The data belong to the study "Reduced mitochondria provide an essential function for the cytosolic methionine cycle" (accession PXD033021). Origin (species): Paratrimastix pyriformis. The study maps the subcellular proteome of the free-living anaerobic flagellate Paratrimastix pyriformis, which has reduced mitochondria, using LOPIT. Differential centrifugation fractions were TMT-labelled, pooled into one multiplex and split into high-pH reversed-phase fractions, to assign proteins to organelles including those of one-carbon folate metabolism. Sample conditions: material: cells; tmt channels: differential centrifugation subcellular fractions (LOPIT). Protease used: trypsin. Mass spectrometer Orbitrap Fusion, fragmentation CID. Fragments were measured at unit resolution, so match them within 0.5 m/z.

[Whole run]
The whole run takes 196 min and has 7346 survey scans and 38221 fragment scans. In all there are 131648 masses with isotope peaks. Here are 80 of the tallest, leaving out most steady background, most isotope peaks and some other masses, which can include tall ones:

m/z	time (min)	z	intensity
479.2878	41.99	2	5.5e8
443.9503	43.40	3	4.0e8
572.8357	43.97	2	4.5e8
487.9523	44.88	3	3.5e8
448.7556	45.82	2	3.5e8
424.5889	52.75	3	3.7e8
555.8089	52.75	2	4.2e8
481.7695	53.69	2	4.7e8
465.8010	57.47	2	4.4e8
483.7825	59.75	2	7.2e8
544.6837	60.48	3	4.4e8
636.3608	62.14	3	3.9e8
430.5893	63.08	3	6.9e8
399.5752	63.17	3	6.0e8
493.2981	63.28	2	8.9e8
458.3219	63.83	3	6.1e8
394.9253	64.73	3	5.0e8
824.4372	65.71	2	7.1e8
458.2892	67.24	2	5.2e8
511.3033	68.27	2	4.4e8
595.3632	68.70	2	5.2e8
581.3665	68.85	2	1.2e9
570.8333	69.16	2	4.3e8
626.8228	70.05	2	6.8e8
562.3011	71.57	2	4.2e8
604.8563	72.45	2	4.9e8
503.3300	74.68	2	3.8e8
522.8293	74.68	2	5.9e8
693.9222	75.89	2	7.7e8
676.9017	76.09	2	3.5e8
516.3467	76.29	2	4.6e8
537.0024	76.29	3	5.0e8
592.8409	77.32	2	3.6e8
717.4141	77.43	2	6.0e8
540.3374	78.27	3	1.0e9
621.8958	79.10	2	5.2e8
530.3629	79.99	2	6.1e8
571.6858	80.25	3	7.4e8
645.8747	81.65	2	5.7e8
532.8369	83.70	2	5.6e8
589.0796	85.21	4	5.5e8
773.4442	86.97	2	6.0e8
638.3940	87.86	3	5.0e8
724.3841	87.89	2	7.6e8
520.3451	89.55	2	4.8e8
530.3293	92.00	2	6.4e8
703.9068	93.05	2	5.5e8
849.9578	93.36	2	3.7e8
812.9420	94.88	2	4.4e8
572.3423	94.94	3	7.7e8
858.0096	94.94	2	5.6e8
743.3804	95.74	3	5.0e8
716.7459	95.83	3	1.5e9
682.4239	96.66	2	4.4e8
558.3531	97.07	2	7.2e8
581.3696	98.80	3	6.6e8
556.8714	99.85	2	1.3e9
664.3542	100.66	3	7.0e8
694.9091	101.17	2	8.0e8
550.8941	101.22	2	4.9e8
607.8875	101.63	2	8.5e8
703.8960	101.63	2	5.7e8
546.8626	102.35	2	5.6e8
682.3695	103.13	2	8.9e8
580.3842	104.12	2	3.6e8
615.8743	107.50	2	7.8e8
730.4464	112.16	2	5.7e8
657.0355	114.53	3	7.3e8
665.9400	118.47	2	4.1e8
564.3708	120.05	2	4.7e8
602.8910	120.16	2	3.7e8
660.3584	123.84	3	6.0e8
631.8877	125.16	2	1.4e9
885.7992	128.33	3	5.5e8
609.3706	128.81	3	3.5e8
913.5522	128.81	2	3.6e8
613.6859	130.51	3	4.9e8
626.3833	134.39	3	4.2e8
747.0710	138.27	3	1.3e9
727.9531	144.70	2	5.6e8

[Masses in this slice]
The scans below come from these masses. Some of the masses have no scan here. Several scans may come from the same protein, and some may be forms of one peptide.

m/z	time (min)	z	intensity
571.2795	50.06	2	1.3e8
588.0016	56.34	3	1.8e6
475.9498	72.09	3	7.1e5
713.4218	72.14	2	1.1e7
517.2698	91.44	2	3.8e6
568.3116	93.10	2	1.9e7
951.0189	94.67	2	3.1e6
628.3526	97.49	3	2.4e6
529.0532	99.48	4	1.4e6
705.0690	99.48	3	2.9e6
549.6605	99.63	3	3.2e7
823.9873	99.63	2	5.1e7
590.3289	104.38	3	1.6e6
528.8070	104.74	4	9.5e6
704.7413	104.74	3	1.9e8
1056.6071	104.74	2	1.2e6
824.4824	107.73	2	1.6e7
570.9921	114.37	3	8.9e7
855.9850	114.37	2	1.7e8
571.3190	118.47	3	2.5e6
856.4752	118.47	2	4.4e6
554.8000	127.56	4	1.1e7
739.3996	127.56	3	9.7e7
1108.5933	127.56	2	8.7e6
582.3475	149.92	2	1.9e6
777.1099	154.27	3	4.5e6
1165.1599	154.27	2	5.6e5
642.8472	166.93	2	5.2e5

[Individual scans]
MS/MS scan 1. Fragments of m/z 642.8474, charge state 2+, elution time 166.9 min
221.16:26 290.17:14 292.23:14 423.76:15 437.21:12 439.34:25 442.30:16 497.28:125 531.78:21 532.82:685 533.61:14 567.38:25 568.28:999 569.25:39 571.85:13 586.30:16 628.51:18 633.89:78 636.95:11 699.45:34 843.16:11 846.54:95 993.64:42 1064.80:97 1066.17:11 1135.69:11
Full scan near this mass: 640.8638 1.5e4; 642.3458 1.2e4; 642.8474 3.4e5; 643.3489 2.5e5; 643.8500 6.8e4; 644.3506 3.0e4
Hits:
1. [TMT6plex]-IVGEAFFAAM 90%
Annotated peaks:
- 221.16: y2
- 292.23: y3
- 439.34: y4
- 699.45: b5
- 846.54: b6
- 993.64: b7
- 1064.80: b8
- 1135.69: b9
- 568.28: y5-H2O
- 633.89: prec-H2O^2
- 569.25: y5-H2O M+1

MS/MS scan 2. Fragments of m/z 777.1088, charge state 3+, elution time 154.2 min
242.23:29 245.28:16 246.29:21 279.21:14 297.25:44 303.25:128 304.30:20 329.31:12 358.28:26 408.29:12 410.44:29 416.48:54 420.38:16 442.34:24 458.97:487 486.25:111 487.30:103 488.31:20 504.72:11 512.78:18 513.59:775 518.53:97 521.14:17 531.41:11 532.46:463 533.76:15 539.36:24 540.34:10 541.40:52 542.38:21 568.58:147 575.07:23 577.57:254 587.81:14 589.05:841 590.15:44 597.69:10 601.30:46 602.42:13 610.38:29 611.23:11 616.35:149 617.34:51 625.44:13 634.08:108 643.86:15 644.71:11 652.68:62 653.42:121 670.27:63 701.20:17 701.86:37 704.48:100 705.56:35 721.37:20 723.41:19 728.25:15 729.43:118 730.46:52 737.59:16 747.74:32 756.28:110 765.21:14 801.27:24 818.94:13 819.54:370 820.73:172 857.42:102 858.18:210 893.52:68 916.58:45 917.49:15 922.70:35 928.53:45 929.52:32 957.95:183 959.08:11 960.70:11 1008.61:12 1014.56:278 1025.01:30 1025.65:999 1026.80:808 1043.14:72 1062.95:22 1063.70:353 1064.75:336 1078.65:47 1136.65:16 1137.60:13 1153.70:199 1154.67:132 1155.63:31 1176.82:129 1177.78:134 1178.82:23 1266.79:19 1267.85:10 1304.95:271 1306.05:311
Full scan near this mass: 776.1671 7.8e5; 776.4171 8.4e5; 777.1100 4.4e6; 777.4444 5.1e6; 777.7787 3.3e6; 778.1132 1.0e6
Hits:
1. [TMT6plex]-VIVYDPFLQPAQIEAIGAR 99%
Annotated peaks:
- 246.29: y2
- 303.25: y3
- 416.48: y4
- 616.35: y6
- 729.43: y7
- 928.53: y9
- 1025.65: y10
- 513.59: y10^2
- 1153.70: y11
- 577.57: y11^2
- 1266.79: y12
- 634.08: y12^2
- 756.28: y14^2
- 442.34: b2
- 541.40: b3
- 704.48: b4
- 819.54: b5
- 916.58: b6
- 458.97: b6^2
- 1063.70: b7
- 532.46: b7^2
- 1176.82: b8
- 589.05: b8^2
- 1304.95: b9
- 801.27: b12^2
- 957.95: b15^2
- 1014.56: b16^2
- 568.58: y11-H2O^2
- 857.42: y8 or b13^2
- 542.38: b3 M+1
- 617.34: y6 M+1
- 705.56: b4 M+1
- 730.46: y7 M+1
- 820.73: b5 M+1
- 917.49: b6 M+1
- 929.52: y9 M+1
- 1026.80: y10 M+1
- 1154.67: y11 M+1
- 1267.85: y12 M+1

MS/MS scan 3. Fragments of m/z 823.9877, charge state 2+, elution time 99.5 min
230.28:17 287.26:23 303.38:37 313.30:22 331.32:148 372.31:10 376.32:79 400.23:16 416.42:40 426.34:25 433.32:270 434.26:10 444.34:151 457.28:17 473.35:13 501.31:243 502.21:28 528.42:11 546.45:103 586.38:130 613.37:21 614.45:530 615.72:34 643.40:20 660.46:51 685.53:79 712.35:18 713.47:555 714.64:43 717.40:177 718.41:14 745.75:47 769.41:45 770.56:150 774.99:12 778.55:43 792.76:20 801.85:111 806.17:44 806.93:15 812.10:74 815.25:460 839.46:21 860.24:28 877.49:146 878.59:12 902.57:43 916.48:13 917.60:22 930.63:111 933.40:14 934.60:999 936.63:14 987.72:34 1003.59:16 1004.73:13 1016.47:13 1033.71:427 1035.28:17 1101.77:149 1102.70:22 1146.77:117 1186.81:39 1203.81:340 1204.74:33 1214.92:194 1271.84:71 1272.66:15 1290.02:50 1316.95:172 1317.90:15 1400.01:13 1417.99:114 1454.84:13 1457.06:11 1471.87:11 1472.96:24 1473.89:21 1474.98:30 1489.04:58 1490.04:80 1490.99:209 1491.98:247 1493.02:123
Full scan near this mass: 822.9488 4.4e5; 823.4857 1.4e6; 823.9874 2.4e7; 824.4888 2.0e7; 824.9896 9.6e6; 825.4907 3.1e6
Hits:
1. [TMT6plex]-TLGLVGC[Carbamidomethyl]GNIGK[TMT6plex] 99%
Annotated peaks:
- 376.32: y1
- 433.32: y2
- 546.45: y3
- 660.46: y4
- 717.40: y5
- 877.49: y6
- 934.60: y7
- 1033.71: y8
- 1146.77: y9
- 1203.81: y10
- 1316.95: y11
- 331.32: b1
- 444.34: b2
- 501.31: b3
- 614.45: b4
- 713.47: b5
- 770.56: b6
- 930.63: b7
- 987.72: b8
- 1101.77: b9
- 1214.92: b10
- 1271.84: b11
- 917.60: y7-NH3
- 426.34: b2-H2O
- 303.38: a1
- 586.38: a4
- 685.53: a5
- 902.57: a7
- 815.25: prec-H2O^2
- 434.26: y2 M+1
- 502.21: b3 M+1
- 714.64: b5 M+1
- 718.41: y5 M+1
- 878.59: y6 M+1
- 1102.70: b9 M+1
- 1204.74: y10 M+1
- 1272.66: b11 M+1
- 1317.90: y11 M+1

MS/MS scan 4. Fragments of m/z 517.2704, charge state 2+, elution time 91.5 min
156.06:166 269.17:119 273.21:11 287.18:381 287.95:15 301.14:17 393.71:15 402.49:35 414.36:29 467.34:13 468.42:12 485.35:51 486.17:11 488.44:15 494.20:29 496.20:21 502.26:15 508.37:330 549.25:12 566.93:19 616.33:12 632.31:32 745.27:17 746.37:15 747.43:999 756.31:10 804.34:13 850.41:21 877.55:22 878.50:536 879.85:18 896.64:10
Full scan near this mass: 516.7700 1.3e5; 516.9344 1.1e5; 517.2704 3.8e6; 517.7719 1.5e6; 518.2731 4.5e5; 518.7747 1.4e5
Hits:
1. [TMT6plex]-AIAFDMH 99%
Annotated peaks:
- 156.06: y1
- 287.18: y2
- 414.36: b2
- 485.35: b3
- 632.31: b4
- 747.43: b5
- 878.50: b6
- 269.17: y2-H2O
- 850.41: a6
- 508.37: prec-H2O^2
- 486.17: b3 M+1

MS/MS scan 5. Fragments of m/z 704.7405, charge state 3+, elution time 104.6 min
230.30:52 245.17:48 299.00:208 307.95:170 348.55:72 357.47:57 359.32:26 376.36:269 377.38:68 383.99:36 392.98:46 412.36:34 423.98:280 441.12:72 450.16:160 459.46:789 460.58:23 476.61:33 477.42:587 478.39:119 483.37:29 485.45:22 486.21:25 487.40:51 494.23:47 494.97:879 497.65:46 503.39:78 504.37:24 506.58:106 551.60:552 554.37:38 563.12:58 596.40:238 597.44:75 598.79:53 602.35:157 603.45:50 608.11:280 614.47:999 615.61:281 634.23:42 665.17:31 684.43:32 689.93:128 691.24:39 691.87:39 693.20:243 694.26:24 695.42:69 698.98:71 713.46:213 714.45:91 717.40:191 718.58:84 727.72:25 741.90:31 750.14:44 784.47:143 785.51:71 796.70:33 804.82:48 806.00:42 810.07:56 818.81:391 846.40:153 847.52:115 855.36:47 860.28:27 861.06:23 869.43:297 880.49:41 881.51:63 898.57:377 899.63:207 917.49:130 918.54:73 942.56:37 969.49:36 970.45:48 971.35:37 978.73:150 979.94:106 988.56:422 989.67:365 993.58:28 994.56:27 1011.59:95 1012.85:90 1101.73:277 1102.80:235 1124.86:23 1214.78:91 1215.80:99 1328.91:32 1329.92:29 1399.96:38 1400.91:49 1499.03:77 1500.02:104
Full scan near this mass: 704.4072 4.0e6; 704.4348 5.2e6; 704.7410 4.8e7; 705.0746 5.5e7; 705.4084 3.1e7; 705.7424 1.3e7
Hits:
1. [TMT6plex]-SSVVDEAALINAVHTK[TMT6plex] 99%
Annotated peaks:
- 376.36: y1
- 477.42: y2
- 614.47: y3
- 307.95: y3^2
- 713.46: y4
- 784.47: y5
- 898.57: y6
- 1011.59: y7
- 506.58: y7^2
- 1124.86: y8
- 563.12: y8^2
- 503.39: b3
- 602.35: b4
- 717.40: b5
- 846.40: b6
- 423.98: b6^2
- 917.49: b7
- 459.46: b7^2
- 988.56: b8
- 494.97: b8^2
- 1101.73: b9
- 551.60: b9^2
- 1214.78: b10
- 608.11: b10^2
- 1328.91: b11
- 750.14: b13^2
- 818.81: b14^2
- 869.43: b15^2
- 596.40: y3-H2O
- 881.51: y6-NH3
- 377.38: y1 M+1
- 478.39: y2 M+1
- 504.37: b3 M+1
- 603.45: b4 M+1
- 615.61: y3 M+1
- 714.45: y4 M+1
- 718.58: b5 M+1
- 785.51: y5 M+1
- 899.63: y6 M+1
- 918.54: b7 M+1
- 1102.80: b9 M+1
- 1329.92: b11 M+1

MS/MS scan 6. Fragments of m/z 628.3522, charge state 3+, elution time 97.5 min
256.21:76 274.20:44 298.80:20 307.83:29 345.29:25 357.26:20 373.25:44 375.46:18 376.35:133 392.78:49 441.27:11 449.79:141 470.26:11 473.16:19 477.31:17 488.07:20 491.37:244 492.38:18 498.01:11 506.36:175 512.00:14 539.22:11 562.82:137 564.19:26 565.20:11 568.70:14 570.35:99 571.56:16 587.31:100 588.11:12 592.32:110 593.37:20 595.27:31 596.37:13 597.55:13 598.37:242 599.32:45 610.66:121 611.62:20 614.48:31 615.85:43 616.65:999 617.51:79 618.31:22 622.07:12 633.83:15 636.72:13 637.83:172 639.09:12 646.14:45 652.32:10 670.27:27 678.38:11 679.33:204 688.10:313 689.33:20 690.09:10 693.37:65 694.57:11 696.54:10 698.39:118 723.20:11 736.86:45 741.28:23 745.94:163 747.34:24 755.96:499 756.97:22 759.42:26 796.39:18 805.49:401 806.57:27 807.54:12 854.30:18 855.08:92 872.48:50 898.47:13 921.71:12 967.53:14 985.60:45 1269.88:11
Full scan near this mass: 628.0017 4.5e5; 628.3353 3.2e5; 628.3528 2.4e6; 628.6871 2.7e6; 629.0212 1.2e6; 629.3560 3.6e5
Compared with scan 5, this peptide measures about 229.16 Da lighter. The peaks in common include scan 5's y1, y3, y3^2, y7^2 and y8^2. Shifted by that mass: scan 5's b3 to 274.20, b4 to 373.25, b7 to 688.10, b8 to 759.42, b9 to 872.48.
Hits:
1. SSVVDEAALINAVHTK[TMT6plex] 99%
Annotated peaks:
- 376.35: y1
- 614.48: y3
- 307.83: y3^2
- 357.26: y4^2
- 392.78: y5^2
- 449.79: y6^2
- 506.36: y7^2
- 562.82: y8^2
- 598.37: y9^2
- 698.39: y11^2
- 755.96: y12^2
- 805.49: y13^2
- 855.08: y14^2
- 570.35: y14^3
- 274.20: b3
- 373.25: b4
- 688.10: b7
- 759.42: b8
- 872.48: b9
- 985.60: b10
- 256.21: b3-H2O
- 670.27: b7-H2O

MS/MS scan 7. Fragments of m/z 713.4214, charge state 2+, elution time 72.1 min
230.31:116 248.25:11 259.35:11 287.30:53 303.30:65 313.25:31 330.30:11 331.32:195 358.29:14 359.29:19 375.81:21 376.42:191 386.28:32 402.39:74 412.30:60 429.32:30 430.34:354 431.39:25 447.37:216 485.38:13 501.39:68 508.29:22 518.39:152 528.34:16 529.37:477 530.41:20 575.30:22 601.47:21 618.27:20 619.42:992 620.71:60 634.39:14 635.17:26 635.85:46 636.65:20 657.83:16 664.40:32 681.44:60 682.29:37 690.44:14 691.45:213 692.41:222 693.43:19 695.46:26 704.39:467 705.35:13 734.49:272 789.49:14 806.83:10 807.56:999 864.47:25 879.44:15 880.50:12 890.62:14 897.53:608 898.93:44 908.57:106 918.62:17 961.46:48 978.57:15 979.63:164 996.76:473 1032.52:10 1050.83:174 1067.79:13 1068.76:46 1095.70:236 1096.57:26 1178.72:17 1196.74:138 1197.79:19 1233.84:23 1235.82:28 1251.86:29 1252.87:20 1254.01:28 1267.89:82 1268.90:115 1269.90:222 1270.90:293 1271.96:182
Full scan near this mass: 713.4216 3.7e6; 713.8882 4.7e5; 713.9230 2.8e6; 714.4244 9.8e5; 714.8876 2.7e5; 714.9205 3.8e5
Hits:
1. [TMT6plex]-TVVYDTAAK[TMT6plex] 99%
Annotated peaks:
- 376.42: y1
- 447.37: y2
- 518.39: y3
- 619.42: y4
- 734.49: y5
- 897.53: y6
- 996.76: y7
- 1095.70: y8
- 331.32: b1
- 430.34: b2
- 529.37: b3
- 692.41: b4
- 807.56: b5
- 908.57: b6
- 979.63: b7
- 429.32: y2-H2O
- 601.47: y4-H2O
- 412.30: b2-H2O
- 303.30: a1
- 402.39: a2
- 704.39: prec-H2O^2
- 431.39: b2 M+1
- 530.41: b3 M+1
- 693.43: b4 M+1
- 1096.57: y8 M+1

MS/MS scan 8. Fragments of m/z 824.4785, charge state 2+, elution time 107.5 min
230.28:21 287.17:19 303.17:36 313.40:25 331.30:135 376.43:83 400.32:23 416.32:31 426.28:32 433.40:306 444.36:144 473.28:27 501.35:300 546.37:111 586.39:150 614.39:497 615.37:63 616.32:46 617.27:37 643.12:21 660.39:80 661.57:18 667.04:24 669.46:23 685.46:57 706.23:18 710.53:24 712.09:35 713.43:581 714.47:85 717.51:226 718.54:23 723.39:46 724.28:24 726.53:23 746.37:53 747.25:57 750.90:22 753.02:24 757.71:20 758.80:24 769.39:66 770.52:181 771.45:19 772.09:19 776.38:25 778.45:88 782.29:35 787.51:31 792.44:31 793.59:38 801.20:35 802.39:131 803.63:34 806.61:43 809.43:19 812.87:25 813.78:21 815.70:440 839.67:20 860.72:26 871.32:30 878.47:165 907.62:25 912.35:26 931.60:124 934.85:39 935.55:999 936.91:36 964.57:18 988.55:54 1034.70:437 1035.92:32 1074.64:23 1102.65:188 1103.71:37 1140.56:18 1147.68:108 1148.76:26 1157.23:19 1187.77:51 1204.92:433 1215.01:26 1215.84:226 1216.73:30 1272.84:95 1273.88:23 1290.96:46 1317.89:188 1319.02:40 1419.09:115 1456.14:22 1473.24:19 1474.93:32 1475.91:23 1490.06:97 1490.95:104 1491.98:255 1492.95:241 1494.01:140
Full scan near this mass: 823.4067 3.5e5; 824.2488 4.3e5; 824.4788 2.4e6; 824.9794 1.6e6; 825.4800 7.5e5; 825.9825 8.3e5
Hits:
1. [TMT6plex]-TLGLVGC[Carbamidomethyl]GN[Deamidated]IGK[TMT6plex] 40%
2. something else 60%
Annotated peaks:
- 376.43: y1
- 433.40: y2
- 546.37: y3
- 718.54: y5
- 878.47: y6
- 935.55: y7
- 1034.70: y8
- 1147.68: y9
- 1204.92: y10
- 1317.89: y11
- 331.30: b1
- 444.36: b2
- 501.35: b3
- 614.39: b4
- 713.43: b5
- 770.52: b6
- 1102.65: b9
- 1215.84: b10
- 1272.84: b11
- 426.28: b2-H2O
- 586.39: a4
- 685.46: a5
- 1074.64: a9
- 815.70: prec-H2O^2
- 615.37: b4 M+1
- 714.47: b5 M+1
- 771.45: b6 M+1
- 1103.71: b9 M+1
- 1148.76: y9 M+1
- 1216.73: b10 M+1
- 1273.88: b11 M+1
- 1319.02: y11 M+1

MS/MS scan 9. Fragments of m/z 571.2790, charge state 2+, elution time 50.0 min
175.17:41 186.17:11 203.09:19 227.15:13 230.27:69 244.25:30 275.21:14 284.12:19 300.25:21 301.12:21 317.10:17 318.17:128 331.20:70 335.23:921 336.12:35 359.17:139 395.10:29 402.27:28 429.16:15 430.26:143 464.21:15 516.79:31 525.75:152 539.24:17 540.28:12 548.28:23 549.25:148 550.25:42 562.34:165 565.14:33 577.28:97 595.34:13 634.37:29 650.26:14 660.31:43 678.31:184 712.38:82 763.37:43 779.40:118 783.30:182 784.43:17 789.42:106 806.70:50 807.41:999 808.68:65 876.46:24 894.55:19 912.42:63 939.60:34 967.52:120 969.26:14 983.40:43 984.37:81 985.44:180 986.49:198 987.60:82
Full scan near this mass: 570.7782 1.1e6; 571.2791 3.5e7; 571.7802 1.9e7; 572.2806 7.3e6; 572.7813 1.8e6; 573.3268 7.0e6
Hits:
1. [TMT6plex]-EAFTEC[Carbamidomethyl]R 99%
Annotated peaks:
- 175.17: y1
- 335.23: y2
- 464.21: y3
- 565.14: y4
- 712.38: y5
- 783.30: y6
- 359.17: b1
- 430.26: b2
- 577.28: b3
- 678.31: b4
- 807.41: b5
- 967.52: b6
- 318.17: y2-NH3
- 548.28: y4-NH3
- 660.31: b4-H2O
- 789.42: b5-H2O
- 331.20: a1
- 402.27: a2
- 549.25: a3
- 779.40: a5
- 562.34: prec-H2O^2
- 784.43: y6 M+1

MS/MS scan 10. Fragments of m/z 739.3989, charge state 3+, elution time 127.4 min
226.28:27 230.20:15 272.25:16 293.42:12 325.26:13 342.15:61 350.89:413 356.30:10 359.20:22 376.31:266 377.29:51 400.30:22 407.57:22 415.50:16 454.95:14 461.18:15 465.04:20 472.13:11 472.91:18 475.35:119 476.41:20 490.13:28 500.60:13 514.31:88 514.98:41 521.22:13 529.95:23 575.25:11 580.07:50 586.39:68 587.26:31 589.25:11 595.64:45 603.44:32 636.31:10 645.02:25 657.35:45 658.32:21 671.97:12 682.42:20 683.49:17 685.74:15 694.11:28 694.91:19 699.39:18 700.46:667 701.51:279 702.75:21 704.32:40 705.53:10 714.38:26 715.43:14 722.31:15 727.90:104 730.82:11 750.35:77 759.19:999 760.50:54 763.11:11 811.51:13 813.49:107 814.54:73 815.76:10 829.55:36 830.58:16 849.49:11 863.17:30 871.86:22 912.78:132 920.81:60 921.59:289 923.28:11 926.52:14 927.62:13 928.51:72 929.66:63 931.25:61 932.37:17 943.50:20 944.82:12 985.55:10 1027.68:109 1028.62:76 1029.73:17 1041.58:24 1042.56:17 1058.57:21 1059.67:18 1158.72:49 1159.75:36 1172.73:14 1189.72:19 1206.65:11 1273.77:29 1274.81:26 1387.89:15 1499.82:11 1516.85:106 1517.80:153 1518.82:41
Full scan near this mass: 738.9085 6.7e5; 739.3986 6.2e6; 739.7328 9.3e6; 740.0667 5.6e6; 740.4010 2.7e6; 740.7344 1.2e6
Hits:
1. [TMT6plex]-GIWAGVDVMDNEPQVK[TMT6plex] 99%
Annotated peaks:
- 376.31: y1
- 475.35: y2
- 603.44: y3
- 700.46: y4
- 350.89: y4^2
- 829.55: y5
- 1058.57: y7
- 529.95: y7^2
- 645.02: y9^2
- 400.30: b2
- 657.35: b4
- 714.38: b5
- 813.49: b6
- 928.51: b7
- 1027.68: b8
- 514.31: b8^2
- 1158.72: b9
- 580.07: b9^2
- 1273.77: b10
- 1516.85: b12
- 759.19: b12^2
- 359.20: y1-NH3
- 682.42: y4-H2O
- 1041.58: y7-NH3
- 377.29: y1 M+1
- 476.41: y2 M+1
- 658.32: b4 M+1
- 701.51: y4 M+1
- 715.43: b5 M+1
- 830.58: y5 M+1
- 1028.62: b8 M+1
- 1042.56: y7-NH3 M+1
- 1159.75: b9 M+1
- 1274.81: b10 M+1

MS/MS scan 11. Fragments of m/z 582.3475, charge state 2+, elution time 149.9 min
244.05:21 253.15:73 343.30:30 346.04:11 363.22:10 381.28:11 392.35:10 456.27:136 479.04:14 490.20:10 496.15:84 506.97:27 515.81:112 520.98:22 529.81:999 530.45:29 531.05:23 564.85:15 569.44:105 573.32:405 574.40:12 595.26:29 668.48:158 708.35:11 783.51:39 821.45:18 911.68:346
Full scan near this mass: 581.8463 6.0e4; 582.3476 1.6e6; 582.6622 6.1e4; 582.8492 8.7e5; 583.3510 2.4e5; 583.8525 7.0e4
Hits:
1. [TMT6plex]-ILIVDQFS 99%
Annotated peaks:
- 253.15: y2
- 496.15: y4
- 595.26: y5
- 343.30: b1
- 456.27: b2
- 569.44: b3
- 668.48: b4
- 783.51: b5
- 911.68: b6
- 573.32: prec-H2O^2

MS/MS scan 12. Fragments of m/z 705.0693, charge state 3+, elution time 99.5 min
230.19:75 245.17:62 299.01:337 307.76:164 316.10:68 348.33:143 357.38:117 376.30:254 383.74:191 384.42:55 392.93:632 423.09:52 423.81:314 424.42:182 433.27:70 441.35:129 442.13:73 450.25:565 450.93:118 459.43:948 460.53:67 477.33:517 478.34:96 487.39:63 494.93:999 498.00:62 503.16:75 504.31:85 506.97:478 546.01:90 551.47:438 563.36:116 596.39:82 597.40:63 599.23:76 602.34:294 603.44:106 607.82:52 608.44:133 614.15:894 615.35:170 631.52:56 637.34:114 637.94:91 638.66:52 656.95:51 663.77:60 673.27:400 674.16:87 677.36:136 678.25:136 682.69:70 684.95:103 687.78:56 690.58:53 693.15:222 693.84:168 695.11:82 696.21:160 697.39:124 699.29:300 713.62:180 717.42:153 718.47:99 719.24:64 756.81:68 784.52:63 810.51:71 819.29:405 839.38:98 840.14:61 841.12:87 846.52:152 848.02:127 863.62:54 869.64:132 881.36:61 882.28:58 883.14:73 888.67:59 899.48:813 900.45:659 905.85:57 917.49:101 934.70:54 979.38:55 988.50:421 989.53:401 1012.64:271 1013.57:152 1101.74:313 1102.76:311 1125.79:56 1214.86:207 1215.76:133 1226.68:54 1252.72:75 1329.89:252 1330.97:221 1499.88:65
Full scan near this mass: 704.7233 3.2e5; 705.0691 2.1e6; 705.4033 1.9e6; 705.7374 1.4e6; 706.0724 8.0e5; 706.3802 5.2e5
Relative to scan 5, the neutral mass is about 0.99 Da heavier. Shared peaks include that scan's b14^2, b15^2, y1, y2, y3^2, y5, y7^2 and y8^2.
Hits:
1. [TMT6plex]-SSVVDEAALIN[Deamidated]AVHTK[TMT6plex] 99%
Annotated peaks:
- 376.30: y1
- 477.33: y2
- 307.76: y3^2
- 357.38: y4^2
- 784.52: y5
- 392.93: y5^2
- 899.48: y6
- 450.25: y6^2
- 1012.64: y7
- 506.97: y7^2
- 1125.79: y8
- 563.36: y8^2
- 503.16: b3
- 602.34: b4
- 717.42: b5
- 917.49: b7
- 988.50: b8
- 494.93: b8^2
- 1101.74: b9
- 551.47: b9^2
- 607.82: b10^2
- 1499.88: b13
- 819.29: b14^2
- 869.64: b15^2
- 596.39: y3-H2O
- 846.52: b6 or y14-H2O^2
- 478.34: y2 M+1
- 603.44: b4 M+1
- 1013.57: y7 M+1

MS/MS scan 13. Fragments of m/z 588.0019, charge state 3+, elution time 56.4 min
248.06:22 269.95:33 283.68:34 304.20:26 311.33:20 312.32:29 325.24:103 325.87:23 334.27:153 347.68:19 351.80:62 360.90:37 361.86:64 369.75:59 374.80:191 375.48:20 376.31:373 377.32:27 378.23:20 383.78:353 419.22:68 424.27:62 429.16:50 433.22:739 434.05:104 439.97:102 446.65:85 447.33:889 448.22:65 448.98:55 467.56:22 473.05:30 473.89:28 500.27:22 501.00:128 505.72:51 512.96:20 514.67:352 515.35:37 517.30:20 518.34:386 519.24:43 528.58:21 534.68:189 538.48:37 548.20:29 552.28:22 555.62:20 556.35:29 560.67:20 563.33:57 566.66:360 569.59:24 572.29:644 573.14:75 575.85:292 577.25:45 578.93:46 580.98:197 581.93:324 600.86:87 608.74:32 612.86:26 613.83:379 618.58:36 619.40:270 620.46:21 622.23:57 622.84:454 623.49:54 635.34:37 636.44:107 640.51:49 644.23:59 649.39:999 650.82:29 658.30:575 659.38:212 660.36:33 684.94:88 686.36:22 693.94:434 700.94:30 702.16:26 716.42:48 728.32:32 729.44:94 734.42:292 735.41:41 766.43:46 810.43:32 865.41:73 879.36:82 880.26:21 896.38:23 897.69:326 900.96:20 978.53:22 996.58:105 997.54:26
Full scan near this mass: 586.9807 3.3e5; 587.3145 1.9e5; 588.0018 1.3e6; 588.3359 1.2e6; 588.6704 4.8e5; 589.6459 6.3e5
Against scan 7, the neutral mass is about 336.16 Da heavier. Recurring here: that scan's y1, y2, y3, y4, y5 and y7. Moved by the same mass: scan 7's b2 to 766.43 (b6 here).
Hits:
1. [TMT6plex]-AAGHTVVYDTAAK[TMT6plex] 99%
Annotated peaks:
- 376.31: y1
- 447.33: y2
- 518.34: y3
- 619.40: y4
- 734.42: y5
- 996.58: y7
- 334.27: b5^2
- 766.43: b6
- 383.78: b6^2
- 433.22: b7^2
- 514.67: b8^2
- 572.29: b9^2
- 622.84: b10^2
- 658.30: b11^2
- 693.94: b12^2
- 716.42: y5-H2O
- 374.80: b6-H2O^2
- 613.83: b10-H2O^2
- 684.94: b12-H2O^2
- 649.39: b5-H2O or b11-H2O^2
- 581.93: prec-H2O^3
- 377.32: y1 M+1
- 448.22: y2 M+1
- 519.24: y3 M+1
- 620.46: y4 M+1
- 735.41: y5 M+1
- 997.54: y7 M+1

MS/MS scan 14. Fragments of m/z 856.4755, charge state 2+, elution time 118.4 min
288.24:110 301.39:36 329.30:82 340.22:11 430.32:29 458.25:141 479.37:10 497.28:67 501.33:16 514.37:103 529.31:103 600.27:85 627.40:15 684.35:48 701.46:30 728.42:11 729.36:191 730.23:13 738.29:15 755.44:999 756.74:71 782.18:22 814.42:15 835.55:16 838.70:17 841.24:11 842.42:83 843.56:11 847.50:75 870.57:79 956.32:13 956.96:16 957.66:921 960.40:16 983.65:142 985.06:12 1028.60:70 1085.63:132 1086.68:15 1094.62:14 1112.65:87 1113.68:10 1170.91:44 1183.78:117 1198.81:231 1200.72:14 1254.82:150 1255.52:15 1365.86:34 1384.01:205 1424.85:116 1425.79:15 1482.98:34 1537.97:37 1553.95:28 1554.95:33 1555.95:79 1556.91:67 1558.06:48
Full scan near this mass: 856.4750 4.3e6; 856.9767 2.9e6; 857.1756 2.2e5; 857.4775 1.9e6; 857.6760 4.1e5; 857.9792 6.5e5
Hits:
1. [TMT6plex]-VEAAQ[Deamidated]LDAGLPELR 99%
Annotated peaks:
- 288.24: y2
- 514.37: y4
- 627.40: y5
- 684.35: y6
- 755.44: y7
- 870.57: y8
- 983.65: y9
- 1112.65: y10
- 1183.78: y11
- 1254.82: y12
- 1384.01: y13
- 329.30: b1
- 458.25: b2
- 529.31: b3
- 600.27: b4
- 729.36: b5
- 842.42: b6
- 957.66: b7
- 1028.60: b8
- 1085.63: b9
- 1198.81: b10
- 1424.85: b12
- 1537.97: b13
- 497.28: y4-NH3
- 1365.86: y13-H2O
- 301.39: a1
- 430.32: a2
- 701.46: a5
- 847.50: prec-H2O^2
- 730.23: b5 M+1
- 843.56: b6 M+1
- 1086.68: b9 M+1
- 1113.68: y10 M+1
- 1425.79: b12 M+1

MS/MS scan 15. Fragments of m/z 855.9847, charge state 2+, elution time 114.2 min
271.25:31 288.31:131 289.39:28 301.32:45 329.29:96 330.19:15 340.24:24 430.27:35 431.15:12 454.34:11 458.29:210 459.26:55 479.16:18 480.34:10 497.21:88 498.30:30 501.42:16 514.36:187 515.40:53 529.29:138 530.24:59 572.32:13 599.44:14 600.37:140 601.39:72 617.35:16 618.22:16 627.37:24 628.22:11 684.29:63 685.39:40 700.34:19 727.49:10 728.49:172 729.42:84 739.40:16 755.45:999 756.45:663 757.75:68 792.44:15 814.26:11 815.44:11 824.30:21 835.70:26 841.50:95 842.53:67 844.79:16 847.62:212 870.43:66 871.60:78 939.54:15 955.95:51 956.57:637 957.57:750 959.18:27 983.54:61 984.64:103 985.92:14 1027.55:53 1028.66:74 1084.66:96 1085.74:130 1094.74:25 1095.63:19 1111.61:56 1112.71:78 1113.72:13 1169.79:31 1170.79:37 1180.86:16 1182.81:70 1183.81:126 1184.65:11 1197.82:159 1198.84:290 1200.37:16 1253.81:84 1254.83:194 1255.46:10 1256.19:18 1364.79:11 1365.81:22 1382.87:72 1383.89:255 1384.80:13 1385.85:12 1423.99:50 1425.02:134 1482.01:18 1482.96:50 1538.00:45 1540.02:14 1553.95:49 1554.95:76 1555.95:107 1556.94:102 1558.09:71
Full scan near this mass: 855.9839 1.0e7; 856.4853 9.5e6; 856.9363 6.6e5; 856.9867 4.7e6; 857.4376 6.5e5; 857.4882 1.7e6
Against scan 14, this peptide measures about 0.98 Da lighter. Recurring here: scan 14's b2, b3, b4, y2, y4, y7, y8 and y9.
Hits:
1. [TMT6plex]-VEAAQLDAGLPELR 99%
Annotated peaks:
- 288.31: y2
- 514.36: y4
- 755.45: y7
- 870.43: y8
- 983.54: y9
- 1111.61: y10
- 1182.81: y11
- 1253.81: y12
- 1382.87: y13
- 329.29: b1
- 458.29: b2
- 529.29: b3
- 600.37: b4
- 728.49: b5
- 841.50: b6
- 956.57: b7
- 1027.55: b8
- 1084.66: b9
- 1197.82: b10
- 271.25: y2-NH3
- 1365.81: y13-NH3
- 301.32: a1
- 430.27: a2
- 1169.79: a10
- 459.26: b2 M+1
- 515.40: y4 M+1
- 530.24: b3 M+1
- 601.39: b4 M+1
- 729.42: b5 M+1

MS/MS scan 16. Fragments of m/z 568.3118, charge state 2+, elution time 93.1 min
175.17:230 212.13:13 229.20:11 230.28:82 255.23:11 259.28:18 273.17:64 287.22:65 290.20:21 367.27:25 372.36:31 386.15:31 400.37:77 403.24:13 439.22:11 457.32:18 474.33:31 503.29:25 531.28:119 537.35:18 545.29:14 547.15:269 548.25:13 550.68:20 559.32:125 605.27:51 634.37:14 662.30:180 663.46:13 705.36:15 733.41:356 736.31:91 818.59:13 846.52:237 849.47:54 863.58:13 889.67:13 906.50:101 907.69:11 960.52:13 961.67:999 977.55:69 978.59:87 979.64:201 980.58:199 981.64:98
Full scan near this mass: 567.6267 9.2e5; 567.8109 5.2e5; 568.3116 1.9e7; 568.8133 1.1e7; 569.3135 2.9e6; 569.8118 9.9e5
Hits:
1. [TMT6plex]-GLMMAIDR 99%
Annotated peaks:
- 175.17: y1
- 290.20: y2
- 403.24: y3
- 474.33: y4
- 605.27: y5
- 736.31: y6
- 849.47: y7
- 287.22: b1
- 400.37: b2
- 531.28: b3
- 662.30: b4
- 733.41: b5
- 846.52: b6
- 961.67: b7
- 273.17: y2-NH3
- 386.15: y3-NH3
- 372.36: a2
- 503.29: a3
- 559.32: prec-H2O^2
- 663.46: b4 M+1

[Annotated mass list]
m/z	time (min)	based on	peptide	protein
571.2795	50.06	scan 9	[TMT6plex]-EAFTEC[Carbamidomethyl]R	Phosphoglycerate dehydrogenase (A0ABQ8UHT1)
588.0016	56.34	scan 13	[TMT6plex]-AAGHTVVYDTAAK[TMT6plex]	Phosphoglycerate dehydrogenase (A0ABQ8UHT1)
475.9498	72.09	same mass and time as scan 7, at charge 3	[TMT6plex]-TVVYDTAAK[TMT6plex]	Phosphoglycerate dehydrogenase (A0ABQ8UHT1)
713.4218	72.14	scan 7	[TMT6plex]-TVVYDTAAK[TMT6plex]	Phosphoglycerate dehydrogenase (A0ABQ8UHT1)
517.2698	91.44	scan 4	[TMT6plex]-AIAFDMH	Phosphoglycerate dehydrogenase (A0ABQ8UHT1)
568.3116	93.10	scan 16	[TMT6plex]-GLMMAIDR	Phosphoglycerate dehydrogenase (A0ABQ8UHT1)
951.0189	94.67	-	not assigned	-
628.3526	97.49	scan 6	SSVVDEAALINAVHTK[TMT6plex]	Phosphoglycerate dehydrogenase (A0ABQ8UHT1)
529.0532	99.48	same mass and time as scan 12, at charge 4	[TMT6plex]-SSVVDEAALIN[Deamidated]AVHTK[TMT6plex]	Phosphoglycerate dehydrogenase (A0ABQ8UHT1)
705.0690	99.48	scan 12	[TMT6plex]-SSVVDEAALIN[Deamidated]AVHTK[TMT6plex]	Phosphoglycerate dehydrogenase (A0ABQ8UHT1)
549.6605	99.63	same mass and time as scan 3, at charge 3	[TMT6plex]-TLGLVGC[Carbamidomethyl]GNIGK[TMT6plex]	Phosphoglycerate dehydrogenase (A0ABQ8UHT1)
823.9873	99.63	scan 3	[TMT6plex]-TLGLVGC[Carbamidomethyl]GNIGK[TMT6plex]	Phosphoglycerate dehydrogenase (A0ABQ8UHT1)
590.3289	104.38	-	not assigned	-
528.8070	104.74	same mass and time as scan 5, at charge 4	[TMT6plex]-SSVVDEAALINAVHTK[TMT6plex]	Phosphoglycerate dehydrogenase (A0ABQ8UHT1)
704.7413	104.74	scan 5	[TMT6plex]-SSVVDEAALINAVHTK[TMT6plex]	Phosphoglycerate dehydrogenase (A0ABQ8UHT1)
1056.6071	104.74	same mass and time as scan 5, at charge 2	[TMT6plex]-SSVVDEAALINAVHTK[TMT6plex]	Phosphoglycerate dehydrogenase (A0ABQ8UHT1)
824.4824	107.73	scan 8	[TMT6plex]-TLGLVGC[Carbamidomethyl]GN[Deamidated]IGK[TMT6plex] (only a guess)	Phosphoglycerate dehydrogenase (A0ABQ8UHT1), if the peptide is right
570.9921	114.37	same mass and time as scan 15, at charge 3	[TMT6plex]-VEAAQLDAGLPELR	Phosphoglycerate dehydrogenase (A0ABQ8UHT1)
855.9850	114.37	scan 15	[TMT6plex]-VEAAQLDAGLPELR	Phosphoglycerate dehydrogenase (A0ABQ8UHT1)
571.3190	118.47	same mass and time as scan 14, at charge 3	[TMT6plex]-VEAAQ[Deamidated]LDAGLPELR	Phosphoglycerate dehydrogenase (A0ABQ8UHT1)
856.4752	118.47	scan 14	[TMT6plex]-VEAAQ[Deamidated]LDAGLPELR	Phosphoglycerate dehydrogenase (A0ABQ8UHT1)
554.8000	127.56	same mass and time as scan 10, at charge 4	[TMT6plex]-GIWAGVDVMDNEPQVK[TMT6plex]	Phosphoglycerate dehydrogenase (A0ABQ8UHT1)
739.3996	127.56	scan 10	[TMT6plex]-GIWAGVDVMDNEPQVK[TMT6plex]	Phosphoglycerate dehydrogenase (A0ABQ8UHT1)
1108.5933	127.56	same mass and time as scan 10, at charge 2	[TMT6plex]-GIWAGVDVMDNEPQVK[TMT6plex]	Phosphoglycerate dehydrogenase (A0ABQ8UHT1)
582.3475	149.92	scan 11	[TMT6plex]-ILIVDQFS	Phosphoglycerate dehydrogenase (A0ABQ8UHT1)
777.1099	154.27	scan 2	[TMT6plex]-VIVYDPFLQPAQIEAIGAR	Phosphoglycerate dehydrogenase (A0ABQ8UHT1)
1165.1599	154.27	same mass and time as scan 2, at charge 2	[TMT6plex]-VIVYDPFLQPAQIEAIGAR	Phosphoglycerate dehydrogenase (A0ABQ8UHT1)
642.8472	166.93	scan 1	[TMT6plex]-IVGEAFFAAM	Phosphoglycerate dehydrogenase (A0ABQ8UHT1)

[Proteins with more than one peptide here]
- Scans 1, 2, 3, 4, 5, 6, 7, 9, 10, 11, 12, 13, 14, 15 and 16: 12 peptides of Phosphoglycerate dehydrogenase (PAPYR_6384, A0ABQ8UHT1). These scans cover residues 27-34, 43-55, 78-91, 132-139, 156-162, 168-179, 185-210, 238-247 and 259-290 of its 343 residues. Scan 8 may belong here too.